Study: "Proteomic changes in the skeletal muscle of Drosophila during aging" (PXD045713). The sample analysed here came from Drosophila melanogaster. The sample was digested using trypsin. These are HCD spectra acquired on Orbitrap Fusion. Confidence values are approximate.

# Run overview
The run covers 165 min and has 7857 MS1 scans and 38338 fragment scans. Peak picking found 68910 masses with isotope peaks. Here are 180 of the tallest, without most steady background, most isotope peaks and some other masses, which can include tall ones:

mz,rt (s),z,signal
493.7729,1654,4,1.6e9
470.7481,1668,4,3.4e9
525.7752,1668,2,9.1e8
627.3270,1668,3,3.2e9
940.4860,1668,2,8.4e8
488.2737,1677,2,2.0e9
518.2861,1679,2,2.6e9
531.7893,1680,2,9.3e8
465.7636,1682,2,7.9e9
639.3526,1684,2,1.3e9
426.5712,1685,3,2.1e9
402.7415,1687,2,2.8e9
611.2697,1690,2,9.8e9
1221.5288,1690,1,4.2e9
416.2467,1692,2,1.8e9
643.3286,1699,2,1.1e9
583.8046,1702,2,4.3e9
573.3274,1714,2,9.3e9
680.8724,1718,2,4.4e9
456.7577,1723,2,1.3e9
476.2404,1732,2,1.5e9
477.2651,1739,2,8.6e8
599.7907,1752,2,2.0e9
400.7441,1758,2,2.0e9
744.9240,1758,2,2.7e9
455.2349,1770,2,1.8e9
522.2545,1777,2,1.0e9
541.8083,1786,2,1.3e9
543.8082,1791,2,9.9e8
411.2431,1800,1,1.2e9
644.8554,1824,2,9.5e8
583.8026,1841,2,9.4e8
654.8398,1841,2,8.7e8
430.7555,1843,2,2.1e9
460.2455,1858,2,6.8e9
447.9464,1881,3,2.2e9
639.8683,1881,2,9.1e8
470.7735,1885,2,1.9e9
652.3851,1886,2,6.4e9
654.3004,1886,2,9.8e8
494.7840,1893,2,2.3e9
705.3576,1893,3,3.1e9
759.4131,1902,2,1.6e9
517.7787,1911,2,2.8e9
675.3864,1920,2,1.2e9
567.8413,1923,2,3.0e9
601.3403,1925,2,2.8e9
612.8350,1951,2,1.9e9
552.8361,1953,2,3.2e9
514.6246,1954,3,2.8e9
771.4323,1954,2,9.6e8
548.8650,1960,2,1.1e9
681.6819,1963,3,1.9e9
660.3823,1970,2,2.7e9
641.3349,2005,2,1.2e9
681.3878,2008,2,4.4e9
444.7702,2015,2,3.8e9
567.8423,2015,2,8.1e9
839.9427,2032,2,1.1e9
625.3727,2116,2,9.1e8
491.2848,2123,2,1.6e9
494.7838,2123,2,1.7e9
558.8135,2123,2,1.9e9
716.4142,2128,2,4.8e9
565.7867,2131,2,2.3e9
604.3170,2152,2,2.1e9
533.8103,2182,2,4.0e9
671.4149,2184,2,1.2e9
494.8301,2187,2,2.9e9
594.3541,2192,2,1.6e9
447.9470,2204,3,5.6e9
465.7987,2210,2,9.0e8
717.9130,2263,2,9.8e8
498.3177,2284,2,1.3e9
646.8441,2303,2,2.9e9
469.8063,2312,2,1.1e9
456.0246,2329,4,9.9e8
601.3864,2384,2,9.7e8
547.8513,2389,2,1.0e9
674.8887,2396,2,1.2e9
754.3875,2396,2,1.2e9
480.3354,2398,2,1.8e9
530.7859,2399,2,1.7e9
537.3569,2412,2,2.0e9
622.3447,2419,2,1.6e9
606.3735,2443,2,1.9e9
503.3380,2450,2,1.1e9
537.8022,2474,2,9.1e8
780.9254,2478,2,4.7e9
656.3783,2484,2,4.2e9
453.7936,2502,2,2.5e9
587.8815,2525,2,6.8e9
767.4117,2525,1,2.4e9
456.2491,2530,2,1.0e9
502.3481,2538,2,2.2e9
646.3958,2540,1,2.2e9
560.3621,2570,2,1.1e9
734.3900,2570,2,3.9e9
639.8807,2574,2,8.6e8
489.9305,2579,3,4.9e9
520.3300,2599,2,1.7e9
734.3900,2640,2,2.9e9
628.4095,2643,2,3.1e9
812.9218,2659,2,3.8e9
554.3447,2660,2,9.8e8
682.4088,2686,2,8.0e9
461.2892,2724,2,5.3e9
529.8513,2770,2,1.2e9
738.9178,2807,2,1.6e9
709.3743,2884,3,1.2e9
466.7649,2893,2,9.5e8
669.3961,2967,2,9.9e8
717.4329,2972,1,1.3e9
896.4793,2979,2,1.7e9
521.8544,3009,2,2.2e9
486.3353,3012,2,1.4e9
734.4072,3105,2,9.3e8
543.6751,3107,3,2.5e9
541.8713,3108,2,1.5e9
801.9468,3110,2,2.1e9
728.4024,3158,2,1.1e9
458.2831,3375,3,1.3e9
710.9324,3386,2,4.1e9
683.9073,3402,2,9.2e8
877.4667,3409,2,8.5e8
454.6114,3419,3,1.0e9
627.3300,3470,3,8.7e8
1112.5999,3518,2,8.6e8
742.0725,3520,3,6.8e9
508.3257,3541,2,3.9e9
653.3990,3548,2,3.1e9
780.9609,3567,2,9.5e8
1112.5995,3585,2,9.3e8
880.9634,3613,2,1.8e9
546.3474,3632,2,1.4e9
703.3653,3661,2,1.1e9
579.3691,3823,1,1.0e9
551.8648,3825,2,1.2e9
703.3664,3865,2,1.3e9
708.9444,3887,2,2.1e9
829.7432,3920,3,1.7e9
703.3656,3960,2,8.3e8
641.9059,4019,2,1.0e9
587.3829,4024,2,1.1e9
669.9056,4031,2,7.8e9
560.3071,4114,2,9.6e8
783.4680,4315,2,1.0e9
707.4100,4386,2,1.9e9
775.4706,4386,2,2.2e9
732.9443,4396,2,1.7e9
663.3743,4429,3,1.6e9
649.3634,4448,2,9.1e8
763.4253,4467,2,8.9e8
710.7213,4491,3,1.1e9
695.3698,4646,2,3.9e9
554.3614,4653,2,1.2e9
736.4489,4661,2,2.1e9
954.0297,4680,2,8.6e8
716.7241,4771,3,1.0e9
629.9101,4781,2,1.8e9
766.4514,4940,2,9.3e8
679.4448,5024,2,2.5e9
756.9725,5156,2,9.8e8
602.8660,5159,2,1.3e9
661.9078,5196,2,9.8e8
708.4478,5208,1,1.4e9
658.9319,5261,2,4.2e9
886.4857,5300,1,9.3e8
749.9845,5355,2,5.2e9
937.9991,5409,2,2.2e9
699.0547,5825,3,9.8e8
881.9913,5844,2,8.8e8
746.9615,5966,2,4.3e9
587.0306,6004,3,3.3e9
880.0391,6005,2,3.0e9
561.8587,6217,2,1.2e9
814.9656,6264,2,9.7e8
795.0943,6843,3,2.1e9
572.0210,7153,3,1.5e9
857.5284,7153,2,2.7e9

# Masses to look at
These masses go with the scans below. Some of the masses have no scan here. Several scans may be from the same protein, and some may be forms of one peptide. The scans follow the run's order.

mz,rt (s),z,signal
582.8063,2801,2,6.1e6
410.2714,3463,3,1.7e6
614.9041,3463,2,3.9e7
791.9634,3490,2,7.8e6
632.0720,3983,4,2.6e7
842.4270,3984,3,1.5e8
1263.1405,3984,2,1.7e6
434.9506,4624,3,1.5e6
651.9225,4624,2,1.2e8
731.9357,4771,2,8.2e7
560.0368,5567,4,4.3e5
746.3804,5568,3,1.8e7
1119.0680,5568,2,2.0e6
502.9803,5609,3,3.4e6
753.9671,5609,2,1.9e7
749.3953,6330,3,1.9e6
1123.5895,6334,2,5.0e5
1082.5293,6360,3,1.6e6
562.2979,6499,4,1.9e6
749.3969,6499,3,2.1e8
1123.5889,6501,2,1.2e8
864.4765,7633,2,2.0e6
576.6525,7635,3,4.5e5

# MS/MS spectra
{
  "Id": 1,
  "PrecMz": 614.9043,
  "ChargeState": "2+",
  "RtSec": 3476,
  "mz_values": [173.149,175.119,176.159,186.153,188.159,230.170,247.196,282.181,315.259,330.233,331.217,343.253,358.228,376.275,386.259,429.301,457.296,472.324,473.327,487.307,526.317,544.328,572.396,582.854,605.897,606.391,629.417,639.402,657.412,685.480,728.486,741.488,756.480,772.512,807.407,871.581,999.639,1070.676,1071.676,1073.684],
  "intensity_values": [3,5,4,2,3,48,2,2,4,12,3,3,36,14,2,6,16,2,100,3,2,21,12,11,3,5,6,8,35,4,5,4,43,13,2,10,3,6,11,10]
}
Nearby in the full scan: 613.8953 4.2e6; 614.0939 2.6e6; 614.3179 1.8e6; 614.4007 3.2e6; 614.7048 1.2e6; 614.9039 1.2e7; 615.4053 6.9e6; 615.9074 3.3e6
Suggested sequence: [TMT6plex]-QVSLVPK[TMT6plex] 99%
From: Glutathione S transferase E2 (GstE2, Q7JYZ9)
Peaks accounted for:
230.170 intact tag
330.233 a(1)
358.228 b(1)
376.275 y(1)
429.301 a(2)
457.296 b(2)
473.327 y(2)
526.317 b(3)-H2O
544.328 b(3)
572.396 y(3)
605.897 p-H2O^2
606.391 p-NH3^2
629.417 a(4)
639.402 b(4)-H2O
657.412 b(4)
685.480 y(4)
728.486 a(5)
756.480 b(5)
772.512 y(5)
871.581 y(6)

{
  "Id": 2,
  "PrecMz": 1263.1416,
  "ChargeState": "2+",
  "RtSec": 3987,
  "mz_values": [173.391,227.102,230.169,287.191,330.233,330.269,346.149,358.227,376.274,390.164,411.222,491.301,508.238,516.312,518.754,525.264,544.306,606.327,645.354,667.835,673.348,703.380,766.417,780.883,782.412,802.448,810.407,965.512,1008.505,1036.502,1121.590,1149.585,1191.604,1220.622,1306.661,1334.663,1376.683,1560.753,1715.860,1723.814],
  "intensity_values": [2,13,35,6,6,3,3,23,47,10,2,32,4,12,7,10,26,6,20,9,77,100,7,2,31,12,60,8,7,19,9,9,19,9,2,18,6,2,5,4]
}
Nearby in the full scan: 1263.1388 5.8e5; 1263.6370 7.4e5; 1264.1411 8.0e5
Suggested sequence: [TMT6plex]-GAWEHPEIANPEYVPDDK[TMT6plex] 99%
From: Calreticulin (Calr, P29413)
Peaks accounted for:
227.102 int(PE)
230.169 intact tag
287.191 b(1)
330.233 a(2)
358.227 b(2)
376.274 y(1)
390.164 int(PEY)
411.222 int(PEIA)
491.301 y(2)
516.312 a(3)
525.264 int(PEIAN)
544.306 b(3)
606.327 y(3)
645.354 a(4)
667.835 b(10)^2
673.348 b(4)
703.380 y(4)
780.883 b(12)^2
782.412 a(5)
802.448 y(5)
810.407 b(5)
965.512 y(6)
1008.505 a(7)
1036.502 b(7)
1121.590 a(8)
1149.585 b(8)
1191.604 y(8)
1220.622 b(9)
1306.661 a(10)
1334.663 b(10)
1376.683 y(10)
1560.753 b(12)
1715.860 y(13)
1723.814 b(13)

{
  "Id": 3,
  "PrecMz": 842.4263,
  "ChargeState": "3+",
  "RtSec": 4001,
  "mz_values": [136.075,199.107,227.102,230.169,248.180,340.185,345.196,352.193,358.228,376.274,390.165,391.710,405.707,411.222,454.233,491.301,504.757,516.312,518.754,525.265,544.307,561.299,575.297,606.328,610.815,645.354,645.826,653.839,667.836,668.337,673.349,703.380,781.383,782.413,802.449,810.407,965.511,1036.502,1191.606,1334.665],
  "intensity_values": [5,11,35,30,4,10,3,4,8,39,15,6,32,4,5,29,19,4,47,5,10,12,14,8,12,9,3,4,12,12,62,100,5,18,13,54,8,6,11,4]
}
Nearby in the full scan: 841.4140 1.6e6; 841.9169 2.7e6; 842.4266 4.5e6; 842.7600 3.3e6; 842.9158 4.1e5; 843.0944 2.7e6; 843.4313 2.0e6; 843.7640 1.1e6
The same neutral mass as scan 2, in a different charge state and at about the same time. Shared peaks include scan 2's b(10)^2, y(1), y(2), y(3), y(4), y(5), y(6) and y(8).
Suggested sequence: [TMT6plex]-GAWEHPEIANPEYVPDDK[TMT6plex] 99%
From: Calreticulin (Calr, P29413)
Peaks accounted for:
136.075 imm(Y)
199.107 int(PE-CO)
227.102 int(PE)
230.169 intact tag
340.185 int(PEI)
352.193 y(4)^2
358.228 b(2)
376.274 y(1)
390.165 int(PEY)
405.707 b(5)^2
411.222 int(PEIA)
454.233 b(6)^2
491.301 y(2)
516.312 a(3)
518.754 b(7)^2
525.265 int(PEIAN)
544.307 b(3)
575.297 b(8)^2
606.328 y(3)
610.815 b(9)^2
645.354 a(4)
667.836 b(10)^2
668.337 b(10)^2 isotope
673.349 b(4)
703.380 y(4)
782.413 a(5)
802.449 y(5)
810.407 b(5)
965.511 y(6)
1036.502 b(7)
1191.606 y(8)
1334.665 b(10)

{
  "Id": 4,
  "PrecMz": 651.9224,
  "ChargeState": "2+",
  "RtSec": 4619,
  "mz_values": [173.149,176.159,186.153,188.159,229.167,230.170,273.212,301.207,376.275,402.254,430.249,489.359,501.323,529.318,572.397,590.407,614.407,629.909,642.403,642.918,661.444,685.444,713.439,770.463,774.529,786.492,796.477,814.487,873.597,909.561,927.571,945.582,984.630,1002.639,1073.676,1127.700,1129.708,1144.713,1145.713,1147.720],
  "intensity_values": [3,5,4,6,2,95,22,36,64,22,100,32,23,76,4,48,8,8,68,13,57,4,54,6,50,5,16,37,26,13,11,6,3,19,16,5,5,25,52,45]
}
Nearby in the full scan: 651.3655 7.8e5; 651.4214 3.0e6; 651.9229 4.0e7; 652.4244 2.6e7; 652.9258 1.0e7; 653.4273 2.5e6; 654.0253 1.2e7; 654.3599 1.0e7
Suggested sequence: [TMT6plex]-AEVLATLK[TMT6plex] 99%
From: Eukaryotic translation initiation factor 3 subunit E (eIF3e, O77410)
Peaks accounted for:
230.170 intact tag
273.212 a(1)
301.207 b(1)
376.275 y(1)
402.254 a(2)
430.249 b(2)
489.359 y(2)
501.323 a(3)
529.318 b(3)
572.397 y(3)-H2O
590.407 y(3)
614.407 a(4)
642.403 b(4)
642.918 p-H2O^2
661.444 y(4)
685.444 a(5)
713.439 b(5)
774.529 y(5)
786.492 a(6)
796.477 b(6)-H2O
814.487 b(6)
873.597 y(6)
909.561 b(7)-H2O
927.571 b(7)
984.630 y(7)-H2O
1002.639 y(7)

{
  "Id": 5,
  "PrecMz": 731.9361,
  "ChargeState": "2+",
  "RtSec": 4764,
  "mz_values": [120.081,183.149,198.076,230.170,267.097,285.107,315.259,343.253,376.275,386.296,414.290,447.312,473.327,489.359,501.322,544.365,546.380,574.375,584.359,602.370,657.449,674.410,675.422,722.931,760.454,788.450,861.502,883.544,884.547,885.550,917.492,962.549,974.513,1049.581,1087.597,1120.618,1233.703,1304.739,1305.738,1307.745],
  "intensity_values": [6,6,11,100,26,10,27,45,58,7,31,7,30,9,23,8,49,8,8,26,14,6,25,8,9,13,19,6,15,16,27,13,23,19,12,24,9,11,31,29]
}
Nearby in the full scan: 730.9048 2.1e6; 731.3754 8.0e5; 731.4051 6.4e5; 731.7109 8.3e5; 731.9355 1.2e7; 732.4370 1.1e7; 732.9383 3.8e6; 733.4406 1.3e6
Suggested sequence: [TMT6plex]-LASTWEGIK[TMT6plex] 99%
From: Probable transaldolase (Taldo, Q9W1G0)
Peaks accounted for:
230.170 intact tag
315.259 a(1)
343.253 b(1)
376.275 y(1)
386.296 a(2)
414.290 b(2)
473.327 a(3)
489.359 y(2)
501.322 b(3)
546.380 y(3)
574.375 a(4)
584.359 b(4)-H2O
602.370 b(4)
675.422 y(4)
722.931 p-H2O^2
760.454 a(5)
788.450 b(5)
861.502 y(5)
917.492 b(6)
962.549 y(6)
974.513 b(7)
1049.581 y(7)
1087.597 b(8)
1120.618 y(8)

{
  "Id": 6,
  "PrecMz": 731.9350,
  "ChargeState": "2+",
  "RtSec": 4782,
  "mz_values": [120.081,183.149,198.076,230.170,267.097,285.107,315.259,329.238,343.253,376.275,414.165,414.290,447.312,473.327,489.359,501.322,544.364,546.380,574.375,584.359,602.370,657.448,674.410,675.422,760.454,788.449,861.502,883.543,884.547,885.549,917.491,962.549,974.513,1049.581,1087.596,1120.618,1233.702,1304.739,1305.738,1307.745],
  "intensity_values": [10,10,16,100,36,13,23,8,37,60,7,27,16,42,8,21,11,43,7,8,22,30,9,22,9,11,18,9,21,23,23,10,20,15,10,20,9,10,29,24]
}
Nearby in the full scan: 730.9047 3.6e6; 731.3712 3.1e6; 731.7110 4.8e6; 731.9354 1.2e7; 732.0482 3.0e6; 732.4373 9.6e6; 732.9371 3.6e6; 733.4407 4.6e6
Same precursor as scan 5 and at about the same time. Recurring here: that scan's y(1), y(2), y(3), y(4), y(5), y(6), y(7) and y(8).
Suggested sequence: [TMT6plex]-LASTWEGIK[TMT6plex] 99%
From: Probable transaldolase (Taldo, Q9W1G0)
Peaks accounted for:
230.170 intact tag
315.259 a(1)
343.253 b(1)
376.275 y(1)
414.290 b(2)
473.327 a(3)
489.359 y(2)
501.322 b(3)
546.380 y(3)
574.375 a(4)
584.359 b(4)-H2O
602.370 b(4)
675.422 y(4)
760.454 a(5)
788.449 b(5)
861.502 y(5)
917.491 b(6)
962.549 y(6)
974.513 b(7)
1049.581 y(7)
1087.596 b(8)
1120.618 y(8)

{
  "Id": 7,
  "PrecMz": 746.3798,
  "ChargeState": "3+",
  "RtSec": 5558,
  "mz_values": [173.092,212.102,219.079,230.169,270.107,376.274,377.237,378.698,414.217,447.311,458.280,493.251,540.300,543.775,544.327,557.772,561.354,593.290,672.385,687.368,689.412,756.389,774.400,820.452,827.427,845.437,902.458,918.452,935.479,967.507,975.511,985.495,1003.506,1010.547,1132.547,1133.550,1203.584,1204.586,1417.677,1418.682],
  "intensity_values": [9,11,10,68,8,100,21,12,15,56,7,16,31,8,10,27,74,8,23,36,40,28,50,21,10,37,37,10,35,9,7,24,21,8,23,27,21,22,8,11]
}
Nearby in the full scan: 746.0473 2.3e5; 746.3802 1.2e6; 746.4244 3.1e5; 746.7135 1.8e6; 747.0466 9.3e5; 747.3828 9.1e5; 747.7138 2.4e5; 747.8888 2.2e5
Suggested sequence: [TMT6plex]-FYFSAGTEAVDMQNAK[TMT6plex] 99%
From: Serpin, putative (nec, Q9U5W7)
Peaks accounted for:
230.169 intact tag
376.274 y(1)
377.237 b(1)
447.311 y(2)
540.300 b(2)
544.327 y(3)-NH3
561.354 y(3)
672.385 y(4)-NH3
687.368 b(3)
689.412 y(4)
756.389 b(4)-H2O
774.400 b(4)
820.452 y(5)
827.427 b(5)-H2O
845.437 b(5)
902.458 b(6)
918.452 y(6)-NH3
935.479 y(6)
975.511 a(7)
985.495 b(7)-H2O
1003.506 b(7)
1132.547 b(8)
1133.550 b(8) isotope
1203.584 b(9)
1204.586 b(9) isotope
1417.677 b(11)
1418.682 b(11) isotope

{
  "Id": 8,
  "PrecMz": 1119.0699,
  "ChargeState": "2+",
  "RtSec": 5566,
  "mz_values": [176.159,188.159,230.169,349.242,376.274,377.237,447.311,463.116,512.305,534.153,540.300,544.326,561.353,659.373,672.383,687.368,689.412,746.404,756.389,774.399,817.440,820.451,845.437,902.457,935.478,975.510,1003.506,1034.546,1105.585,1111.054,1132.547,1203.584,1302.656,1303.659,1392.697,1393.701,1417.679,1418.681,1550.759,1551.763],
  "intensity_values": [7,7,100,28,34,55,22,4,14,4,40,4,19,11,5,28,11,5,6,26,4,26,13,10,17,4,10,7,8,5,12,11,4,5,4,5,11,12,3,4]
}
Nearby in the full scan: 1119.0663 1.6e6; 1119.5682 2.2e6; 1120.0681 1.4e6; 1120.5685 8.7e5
Same neutral mass as scan 7, at another charge and at about the same time. The peaks in common include scan 7's b(9), b(11), y(1), y(2), y(3), y(4), y(5) and y(6).
Suggested sequence: [TMT6plex]-FYFSAGTEAVDMQNAK[TMT6plex] 99%
From: Serpin, putative (nec, Q9U5W7)
Peaks accounted for:
230.169 intact tag
349.242 a(1)
376.274 y(1)
377.237 b(1)
447.311 y(2)
512.305 a(2)
540.300 b(2)
544.326 y(3)-NH3
561.353 y(3)
659.373 a(3)
672.383 y(4)-NH3
687.368 b(3)
689.412 y(4)
746.404 a(4)
756.389 b(4)-H2O
774.399 b(4)
817.440 a(5)
820.451 y(5)
845.437 b(5)
902.457 b(6)
935.478 y(6)
975.510 a(7)
1003.506 b(7)
1034.546 y(7)
1105.585 y(8)
1132.547 b(8)
1203.584 b(9)
1302.656 b(10)
1303.659 b(10) isotope
1392.697 y(11)
1393.701 y(11) isotope
1417.679 b(11)
1418.681 b(11) isotope
1550.759 y(13)
1551.763 y(13) isotope

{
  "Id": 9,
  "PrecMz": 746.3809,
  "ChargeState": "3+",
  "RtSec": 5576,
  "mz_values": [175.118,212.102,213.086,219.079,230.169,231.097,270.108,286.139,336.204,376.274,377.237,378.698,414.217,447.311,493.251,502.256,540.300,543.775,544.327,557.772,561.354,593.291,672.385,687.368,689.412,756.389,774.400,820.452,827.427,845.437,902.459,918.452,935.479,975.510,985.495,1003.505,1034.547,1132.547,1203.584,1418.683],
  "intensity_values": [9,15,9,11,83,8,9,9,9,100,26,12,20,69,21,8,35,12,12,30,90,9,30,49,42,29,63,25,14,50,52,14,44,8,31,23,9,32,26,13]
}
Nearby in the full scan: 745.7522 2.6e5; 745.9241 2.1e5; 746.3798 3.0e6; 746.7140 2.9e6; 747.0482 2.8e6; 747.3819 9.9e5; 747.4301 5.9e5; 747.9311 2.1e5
Same precursor as scan 7 and at about the same time. The peaks in common include scan 7's b(8), b(9), y(1), y(2), y(3), y(4), y(5) and y(6).
Suggested sequence: [TMT6plex]-FYFSAGTEAVDMQNAK[TMT6plex] 99%
From: Serpin, putative (nec, Q9U5W7)
Peaks accounted for:
213.086 int(TE-H2O)
230.169 intact tag
231.097 int(TE)
286.139 int(AVD)
376.274 y(1)
377.237 b(1)
447.311 y(2)
540.300 b(2)
544.327 y(3)-NH3
561.354 y(3)
672.385 y(4)-NH3
687.368 b(3)
689.412 y(4)
756.389 b(4)-H2O
774.400 b(4)
820.452 y(5)
827.427 b(5)-H2O
845.437 b(5)
902.459 b(6)
918.452 y(6)-NH3
935.479 y(6)
975.510 a(7)
985.495 b(7)-H2O
1003.505 b(7)
1034.547 y(7)
1132.547 b(8)
1203.584 b(9)

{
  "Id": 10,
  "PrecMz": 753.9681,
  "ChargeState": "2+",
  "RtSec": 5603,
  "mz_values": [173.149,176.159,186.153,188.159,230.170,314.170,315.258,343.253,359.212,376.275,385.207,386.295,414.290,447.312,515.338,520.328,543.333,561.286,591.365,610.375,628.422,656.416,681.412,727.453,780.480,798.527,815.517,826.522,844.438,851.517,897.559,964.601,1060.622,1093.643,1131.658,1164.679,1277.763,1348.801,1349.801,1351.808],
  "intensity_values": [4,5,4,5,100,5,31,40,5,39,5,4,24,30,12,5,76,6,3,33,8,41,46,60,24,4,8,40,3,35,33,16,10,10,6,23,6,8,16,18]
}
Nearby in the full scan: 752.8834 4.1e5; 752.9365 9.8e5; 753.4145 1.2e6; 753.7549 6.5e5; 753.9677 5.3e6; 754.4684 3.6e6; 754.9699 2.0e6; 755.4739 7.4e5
Suggested sequence: [TMT6plex]-IAEIAVAYAK[TMT6plex] 99%
From: Delta-aminolevulinic acid dehydratase (Pbgs, Q9VTV9)
Peaks accounted for:
230.170 intact tag
314.170 int(AEI)
315.258 a(1)
343.253 b(1)
376.275 y(1)
385.207 int(AEIA)
386.295 a(2)
414.290 b(2)
447.312 y(2)
515.338 a(3)
543.333 b(3)
610.375 y(3)
628.422 a(4)
656.416 b(4)
681.412 y(4)
727.453 b(5)
780.480 y(5)
798.527 a(6)
826.522 b(6)
851.517 y(6)
897.559 b(7)
964.601 y(7)
1060.622 b(8)
1093.643 y(8)
1131.658 b(9)
1164.679 y(9)

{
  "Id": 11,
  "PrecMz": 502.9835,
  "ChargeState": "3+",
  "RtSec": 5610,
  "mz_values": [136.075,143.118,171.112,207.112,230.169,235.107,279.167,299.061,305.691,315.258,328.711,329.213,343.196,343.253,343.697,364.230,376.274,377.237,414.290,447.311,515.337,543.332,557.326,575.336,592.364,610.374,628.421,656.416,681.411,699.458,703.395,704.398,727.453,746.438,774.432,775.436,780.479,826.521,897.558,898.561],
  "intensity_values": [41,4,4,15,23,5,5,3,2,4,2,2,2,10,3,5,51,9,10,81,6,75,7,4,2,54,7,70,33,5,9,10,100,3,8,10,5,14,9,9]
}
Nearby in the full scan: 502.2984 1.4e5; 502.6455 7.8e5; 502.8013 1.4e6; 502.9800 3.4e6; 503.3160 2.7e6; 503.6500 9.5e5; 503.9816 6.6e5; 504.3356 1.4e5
Same neutral mass as scan 10, at another charge and at about the same time. Shared peaks include that scan's b(5), b(6), b(7), y(1), y(2), y(3), y(4) and y(5).
Suggested sequence: [TMT6plex]-IAEIAVAYAK[TMT6plex] 90%
From: Delta-aminolevulinic acid dehydratase (Pbgs, Q9VTV9)
Peaks accounted for:
136.075 imm(Y)
143.118 int(AV-CO)
171.112 int(AV)
207.112 int(AY-CO)
230.169 intact tag
235.107 int(AY)
305.691 y(3)^2
315.258 a(1)
343.253 b(1)
376.274 y(1)
414.290 b(2)
447.311 y(2)
515.337 a(3)
543.332 b(3)
592.364 y(3)-H2O
610.374 y(3)
628.421 a(4)
656.416 b(4)
681.411 y(4)
699.458 a(5)
727.453 b(5)
780.479 y(5)
826.521 b(6)
897.558 b(7)
898.561 b(7) isotope

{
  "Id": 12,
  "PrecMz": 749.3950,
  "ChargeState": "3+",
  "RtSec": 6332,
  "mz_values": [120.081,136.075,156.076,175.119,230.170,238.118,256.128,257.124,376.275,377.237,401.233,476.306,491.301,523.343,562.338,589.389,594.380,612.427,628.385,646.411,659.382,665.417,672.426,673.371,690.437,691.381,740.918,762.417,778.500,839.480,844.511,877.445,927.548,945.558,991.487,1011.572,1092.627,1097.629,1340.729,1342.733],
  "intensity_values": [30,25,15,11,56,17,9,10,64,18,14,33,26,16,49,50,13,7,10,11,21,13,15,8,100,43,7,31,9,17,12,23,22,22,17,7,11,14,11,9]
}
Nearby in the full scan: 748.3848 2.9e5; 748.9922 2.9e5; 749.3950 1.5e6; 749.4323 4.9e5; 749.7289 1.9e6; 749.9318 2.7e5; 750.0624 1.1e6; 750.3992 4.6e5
Suggested sequence: [TMT6plex]-FVLTPGTFYNDAEADK[TMT6plex] 99%
From: Calreticulin (Calr, P29413)
Peaks accounted for:
120.081 imm(F)
136.075 imm(Y)
230.170 intact tag
238.118 int(TPG-H2O)
256.128 int(TPG)
376.275 y(1)
377.237 b(1)
476.306 b(2)
491.301 y(2)
562.338 y(3)
589.389 b(3)
672.426 b(4)-H2O
673.371 y(4)-H2O
690.437 b(4)
691.381 y(4)
762.417 y(5)
844.511 b(6)
877.445 y(6)
927.548 b(7)-H2O
945.558 b(7)
991.487 y(7)
1092.627 b(8)

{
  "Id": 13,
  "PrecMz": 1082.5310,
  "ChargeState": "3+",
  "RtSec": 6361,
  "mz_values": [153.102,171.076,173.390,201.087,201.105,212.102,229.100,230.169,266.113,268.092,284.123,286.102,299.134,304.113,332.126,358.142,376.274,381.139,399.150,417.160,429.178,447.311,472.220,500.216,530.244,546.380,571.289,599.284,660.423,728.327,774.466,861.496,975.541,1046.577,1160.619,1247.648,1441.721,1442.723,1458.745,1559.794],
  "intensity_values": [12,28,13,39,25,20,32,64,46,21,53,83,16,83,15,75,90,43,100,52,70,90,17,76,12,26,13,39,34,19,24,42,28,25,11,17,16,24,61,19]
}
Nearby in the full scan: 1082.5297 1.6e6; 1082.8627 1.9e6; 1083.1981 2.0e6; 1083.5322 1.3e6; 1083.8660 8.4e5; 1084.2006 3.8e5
Suggested sequence: [Acetyl]-ASTDIPMEAAVESATGITPNSNANSNNVAK[TMT6plex] 99%
From: type I protein arginine methyltransferase (CG6554, C0MJ37)
Peaks accounted for:
201.087 b(2)
201.105 int(PM-CO)
212.102 int(PN)
229.100 int(PM)
230.169 intact tag
284.123 b(3)-H2O
286.102 int(STD-H2O)
299.134 int(PNS)
304.113 int(STD)
332.126 int(MEA)
358.142 int(PME)
376.274 y(1)
399.150 b(4)-H2O
417.160 b(4)
429.178 int(PMEA)
447.311 y(2)
500.216 int(PMEAA)
530.244 b(5)
546.380 y(3)
599.284 int(PMEAAV)
660.423 y(4)
774.466 y(5)
861.496 y(6)
975.541 y(7)
1046.577 y(8)
1160.619 y(9)
1247.648 y(10)
1441.721 y(12)-NH3
1442.723 y(12)-NH3 isotope
1458.745 y(12)
1559.794 y(13)

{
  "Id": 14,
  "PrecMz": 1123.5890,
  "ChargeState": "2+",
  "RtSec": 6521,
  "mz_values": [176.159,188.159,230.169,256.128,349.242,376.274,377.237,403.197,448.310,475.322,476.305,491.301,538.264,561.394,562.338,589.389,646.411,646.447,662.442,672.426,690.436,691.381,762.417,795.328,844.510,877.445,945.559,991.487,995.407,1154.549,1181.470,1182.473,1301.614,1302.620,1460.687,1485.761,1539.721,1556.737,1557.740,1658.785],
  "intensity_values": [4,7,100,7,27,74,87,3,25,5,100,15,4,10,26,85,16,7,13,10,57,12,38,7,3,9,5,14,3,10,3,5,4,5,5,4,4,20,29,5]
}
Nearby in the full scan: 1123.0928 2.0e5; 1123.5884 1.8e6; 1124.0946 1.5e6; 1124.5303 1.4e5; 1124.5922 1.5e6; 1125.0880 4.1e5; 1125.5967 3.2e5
The same neutral mass as scan 12, in a different charge state, but 3 min later. The peaks in common include that scan's b(7), y(1), y(2), y(3), y(4), y(5), y(6) and y(7).
Suggested sequence: [TMT6plex]-FVLTPGTFYNDAEADK[TMT6plex] 99%
From: Calreticulin (Calr, P29413)
Peaks accounted for:
230.169 intact tag
256.128 int(TPG)
349.242 a(1)
376.274 y(1)
377.237 b(1)
403.197 int(PGTF)
448.310 a(2)
476.305 b(2)
491.301 y(2)
561.394 a(3)
562.338 y(3)
589.389 b(3)
662.442 a(4)
672.426 b(4)-H2O
690.436 b(4)
691.381 y(4)
762.417 y(5)
844.510 b(6)
877.445 y(6)
945.559 b(7)
991.487 y(7)
1154.549 y(8)
1301.614 y(9)
1302.620 y(9) isotope
1539.721 y(12)-NH3
1556.737 y(12)
1557.740 y(12) isotope

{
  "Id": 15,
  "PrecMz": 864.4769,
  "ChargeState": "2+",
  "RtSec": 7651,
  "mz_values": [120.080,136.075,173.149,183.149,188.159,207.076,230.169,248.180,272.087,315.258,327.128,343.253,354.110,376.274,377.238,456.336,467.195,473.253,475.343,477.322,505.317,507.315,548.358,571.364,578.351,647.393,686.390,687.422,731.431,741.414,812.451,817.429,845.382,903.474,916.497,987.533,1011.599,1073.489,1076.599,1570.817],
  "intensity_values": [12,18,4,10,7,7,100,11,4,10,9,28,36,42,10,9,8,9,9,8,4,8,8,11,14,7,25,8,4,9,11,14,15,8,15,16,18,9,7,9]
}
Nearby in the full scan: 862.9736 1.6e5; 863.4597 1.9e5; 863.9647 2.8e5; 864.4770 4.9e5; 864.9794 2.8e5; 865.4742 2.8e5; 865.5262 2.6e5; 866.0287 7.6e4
Suggested sequence: [TMT6plex]-LIDDMVAYAMK[TMT6plex] 99%
From: Isocitrate dehydrogenase [NADP] (Idh, B7Z0E0)
Peaks accounted for:
136.075 imm(Y)
230.169 intact tag
315.258 a(1)
343.253 b(1)
376.274 y(1)
456.336 b(2)
507.315 y(2)
571.364 b(3)
578.351 y(3)
686.390 b(4)
741.414 y(4)
812.451 y(5)
817.429 b(5)
916.497 b(6)
987.533 b(7)

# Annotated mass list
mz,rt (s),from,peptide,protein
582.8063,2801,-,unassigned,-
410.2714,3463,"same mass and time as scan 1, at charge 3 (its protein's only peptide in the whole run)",[TMT6plex]-QVSLVPK[TMT6plex],GstE2 (rests on one peptide)
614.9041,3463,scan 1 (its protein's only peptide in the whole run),[TMT6plex]-QVSLVPK[TMT6plex],GstE2 (rests on one peptide)
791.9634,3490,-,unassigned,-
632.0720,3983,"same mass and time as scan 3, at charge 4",[TMT6plex]-GAWEHPEIANPEYVPDDK[TMT6plex],Calr
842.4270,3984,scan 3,[TMT6plex]-GAWEHPEIANPEYVPDDK[TMT6plex],Calr
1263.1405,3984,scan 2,[TMT6plex]-GAWEHPEIANPEYVPDDK[TMT6plex],Calr
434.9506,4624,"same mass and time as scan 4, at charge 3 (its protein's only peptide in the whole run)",[TMT6plex]-AEVLATLK[TMT6plex],eIF3e (rests on one peptide)
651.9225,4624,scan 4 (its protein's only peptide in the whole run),[TMT6plex]-AEVLATLK[TMT6plex],eIF3e (rests on one peptide)
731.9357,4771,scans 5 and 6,[TMT6plex]-LASTWEGIK[TMT6plex],Taldo
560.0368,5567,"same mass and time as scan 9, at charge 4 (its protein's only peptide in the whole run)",[TMT6plex]-FYFSAGTEAVDMQNAK[TMT6plex],nec (rests on one peptide)
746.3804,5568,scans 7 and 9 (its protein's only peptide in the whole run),[TMT6plex]-FYFSAGTEAVDMQNAK[TMT6plex],nec (rests on one peptide)
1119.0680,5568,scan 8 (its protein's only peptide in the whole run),[TMT6plex]-FYFSAGTEAVDMQNAK[TMT6plex],nec (rests on one peptide)
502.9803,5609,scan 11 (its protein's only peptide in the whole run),[TMT6plex]-IAEIAVAYAK[TMT6plex],Pbgs (rests on one peptide)
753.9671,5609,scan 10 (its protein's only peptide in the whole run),[TMT6plex]-IAEIAVAYAK[TMT6plex],Pbgs (rests on one peptide)
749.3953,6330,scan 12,[TMT6plex]-FVLTPGTFYNDAEADK[TMT6plex],Calr
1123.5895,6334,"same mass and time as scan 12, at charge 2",[TMT6plex]-FVLTPGTFYNDAEADK[TMT6plex],Calr
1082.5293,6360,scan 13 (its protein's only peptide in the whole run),[Acetyl]-ASTDIPMEAAVESATGITPNSNANSNNVAK[TMT6plex],type I protein arginine methyltransferase (C0MJ37) (rests on one peptide)
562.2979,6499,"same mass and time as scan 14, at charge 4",[TMT6plex]-FVLTPGTFYNDAEADK[TMT6plex],Calr
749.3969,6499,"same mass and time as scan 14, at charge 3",[TMT6plex]-FVLTPGTFYNDAEADK[TMT6plex],Calr
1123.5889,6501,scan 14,[TMT6plex]-FVLTPGTFYNDAEADK[TMT6plex],Calr
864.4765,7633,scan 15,[TMT6plex]-LIDDMVAYAMK[TMT6plex],Idh
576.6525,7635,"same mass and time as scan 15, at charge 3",[TMT6plex]-LIDDMVAYAMK[TMT6plex],Idh

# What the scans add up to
- Scans 2, 3, 12 and 14: 2 peptides of Calreticulin (Calr, P29413). These scans cover residues 49-64 and 287-304 of its 406 residues.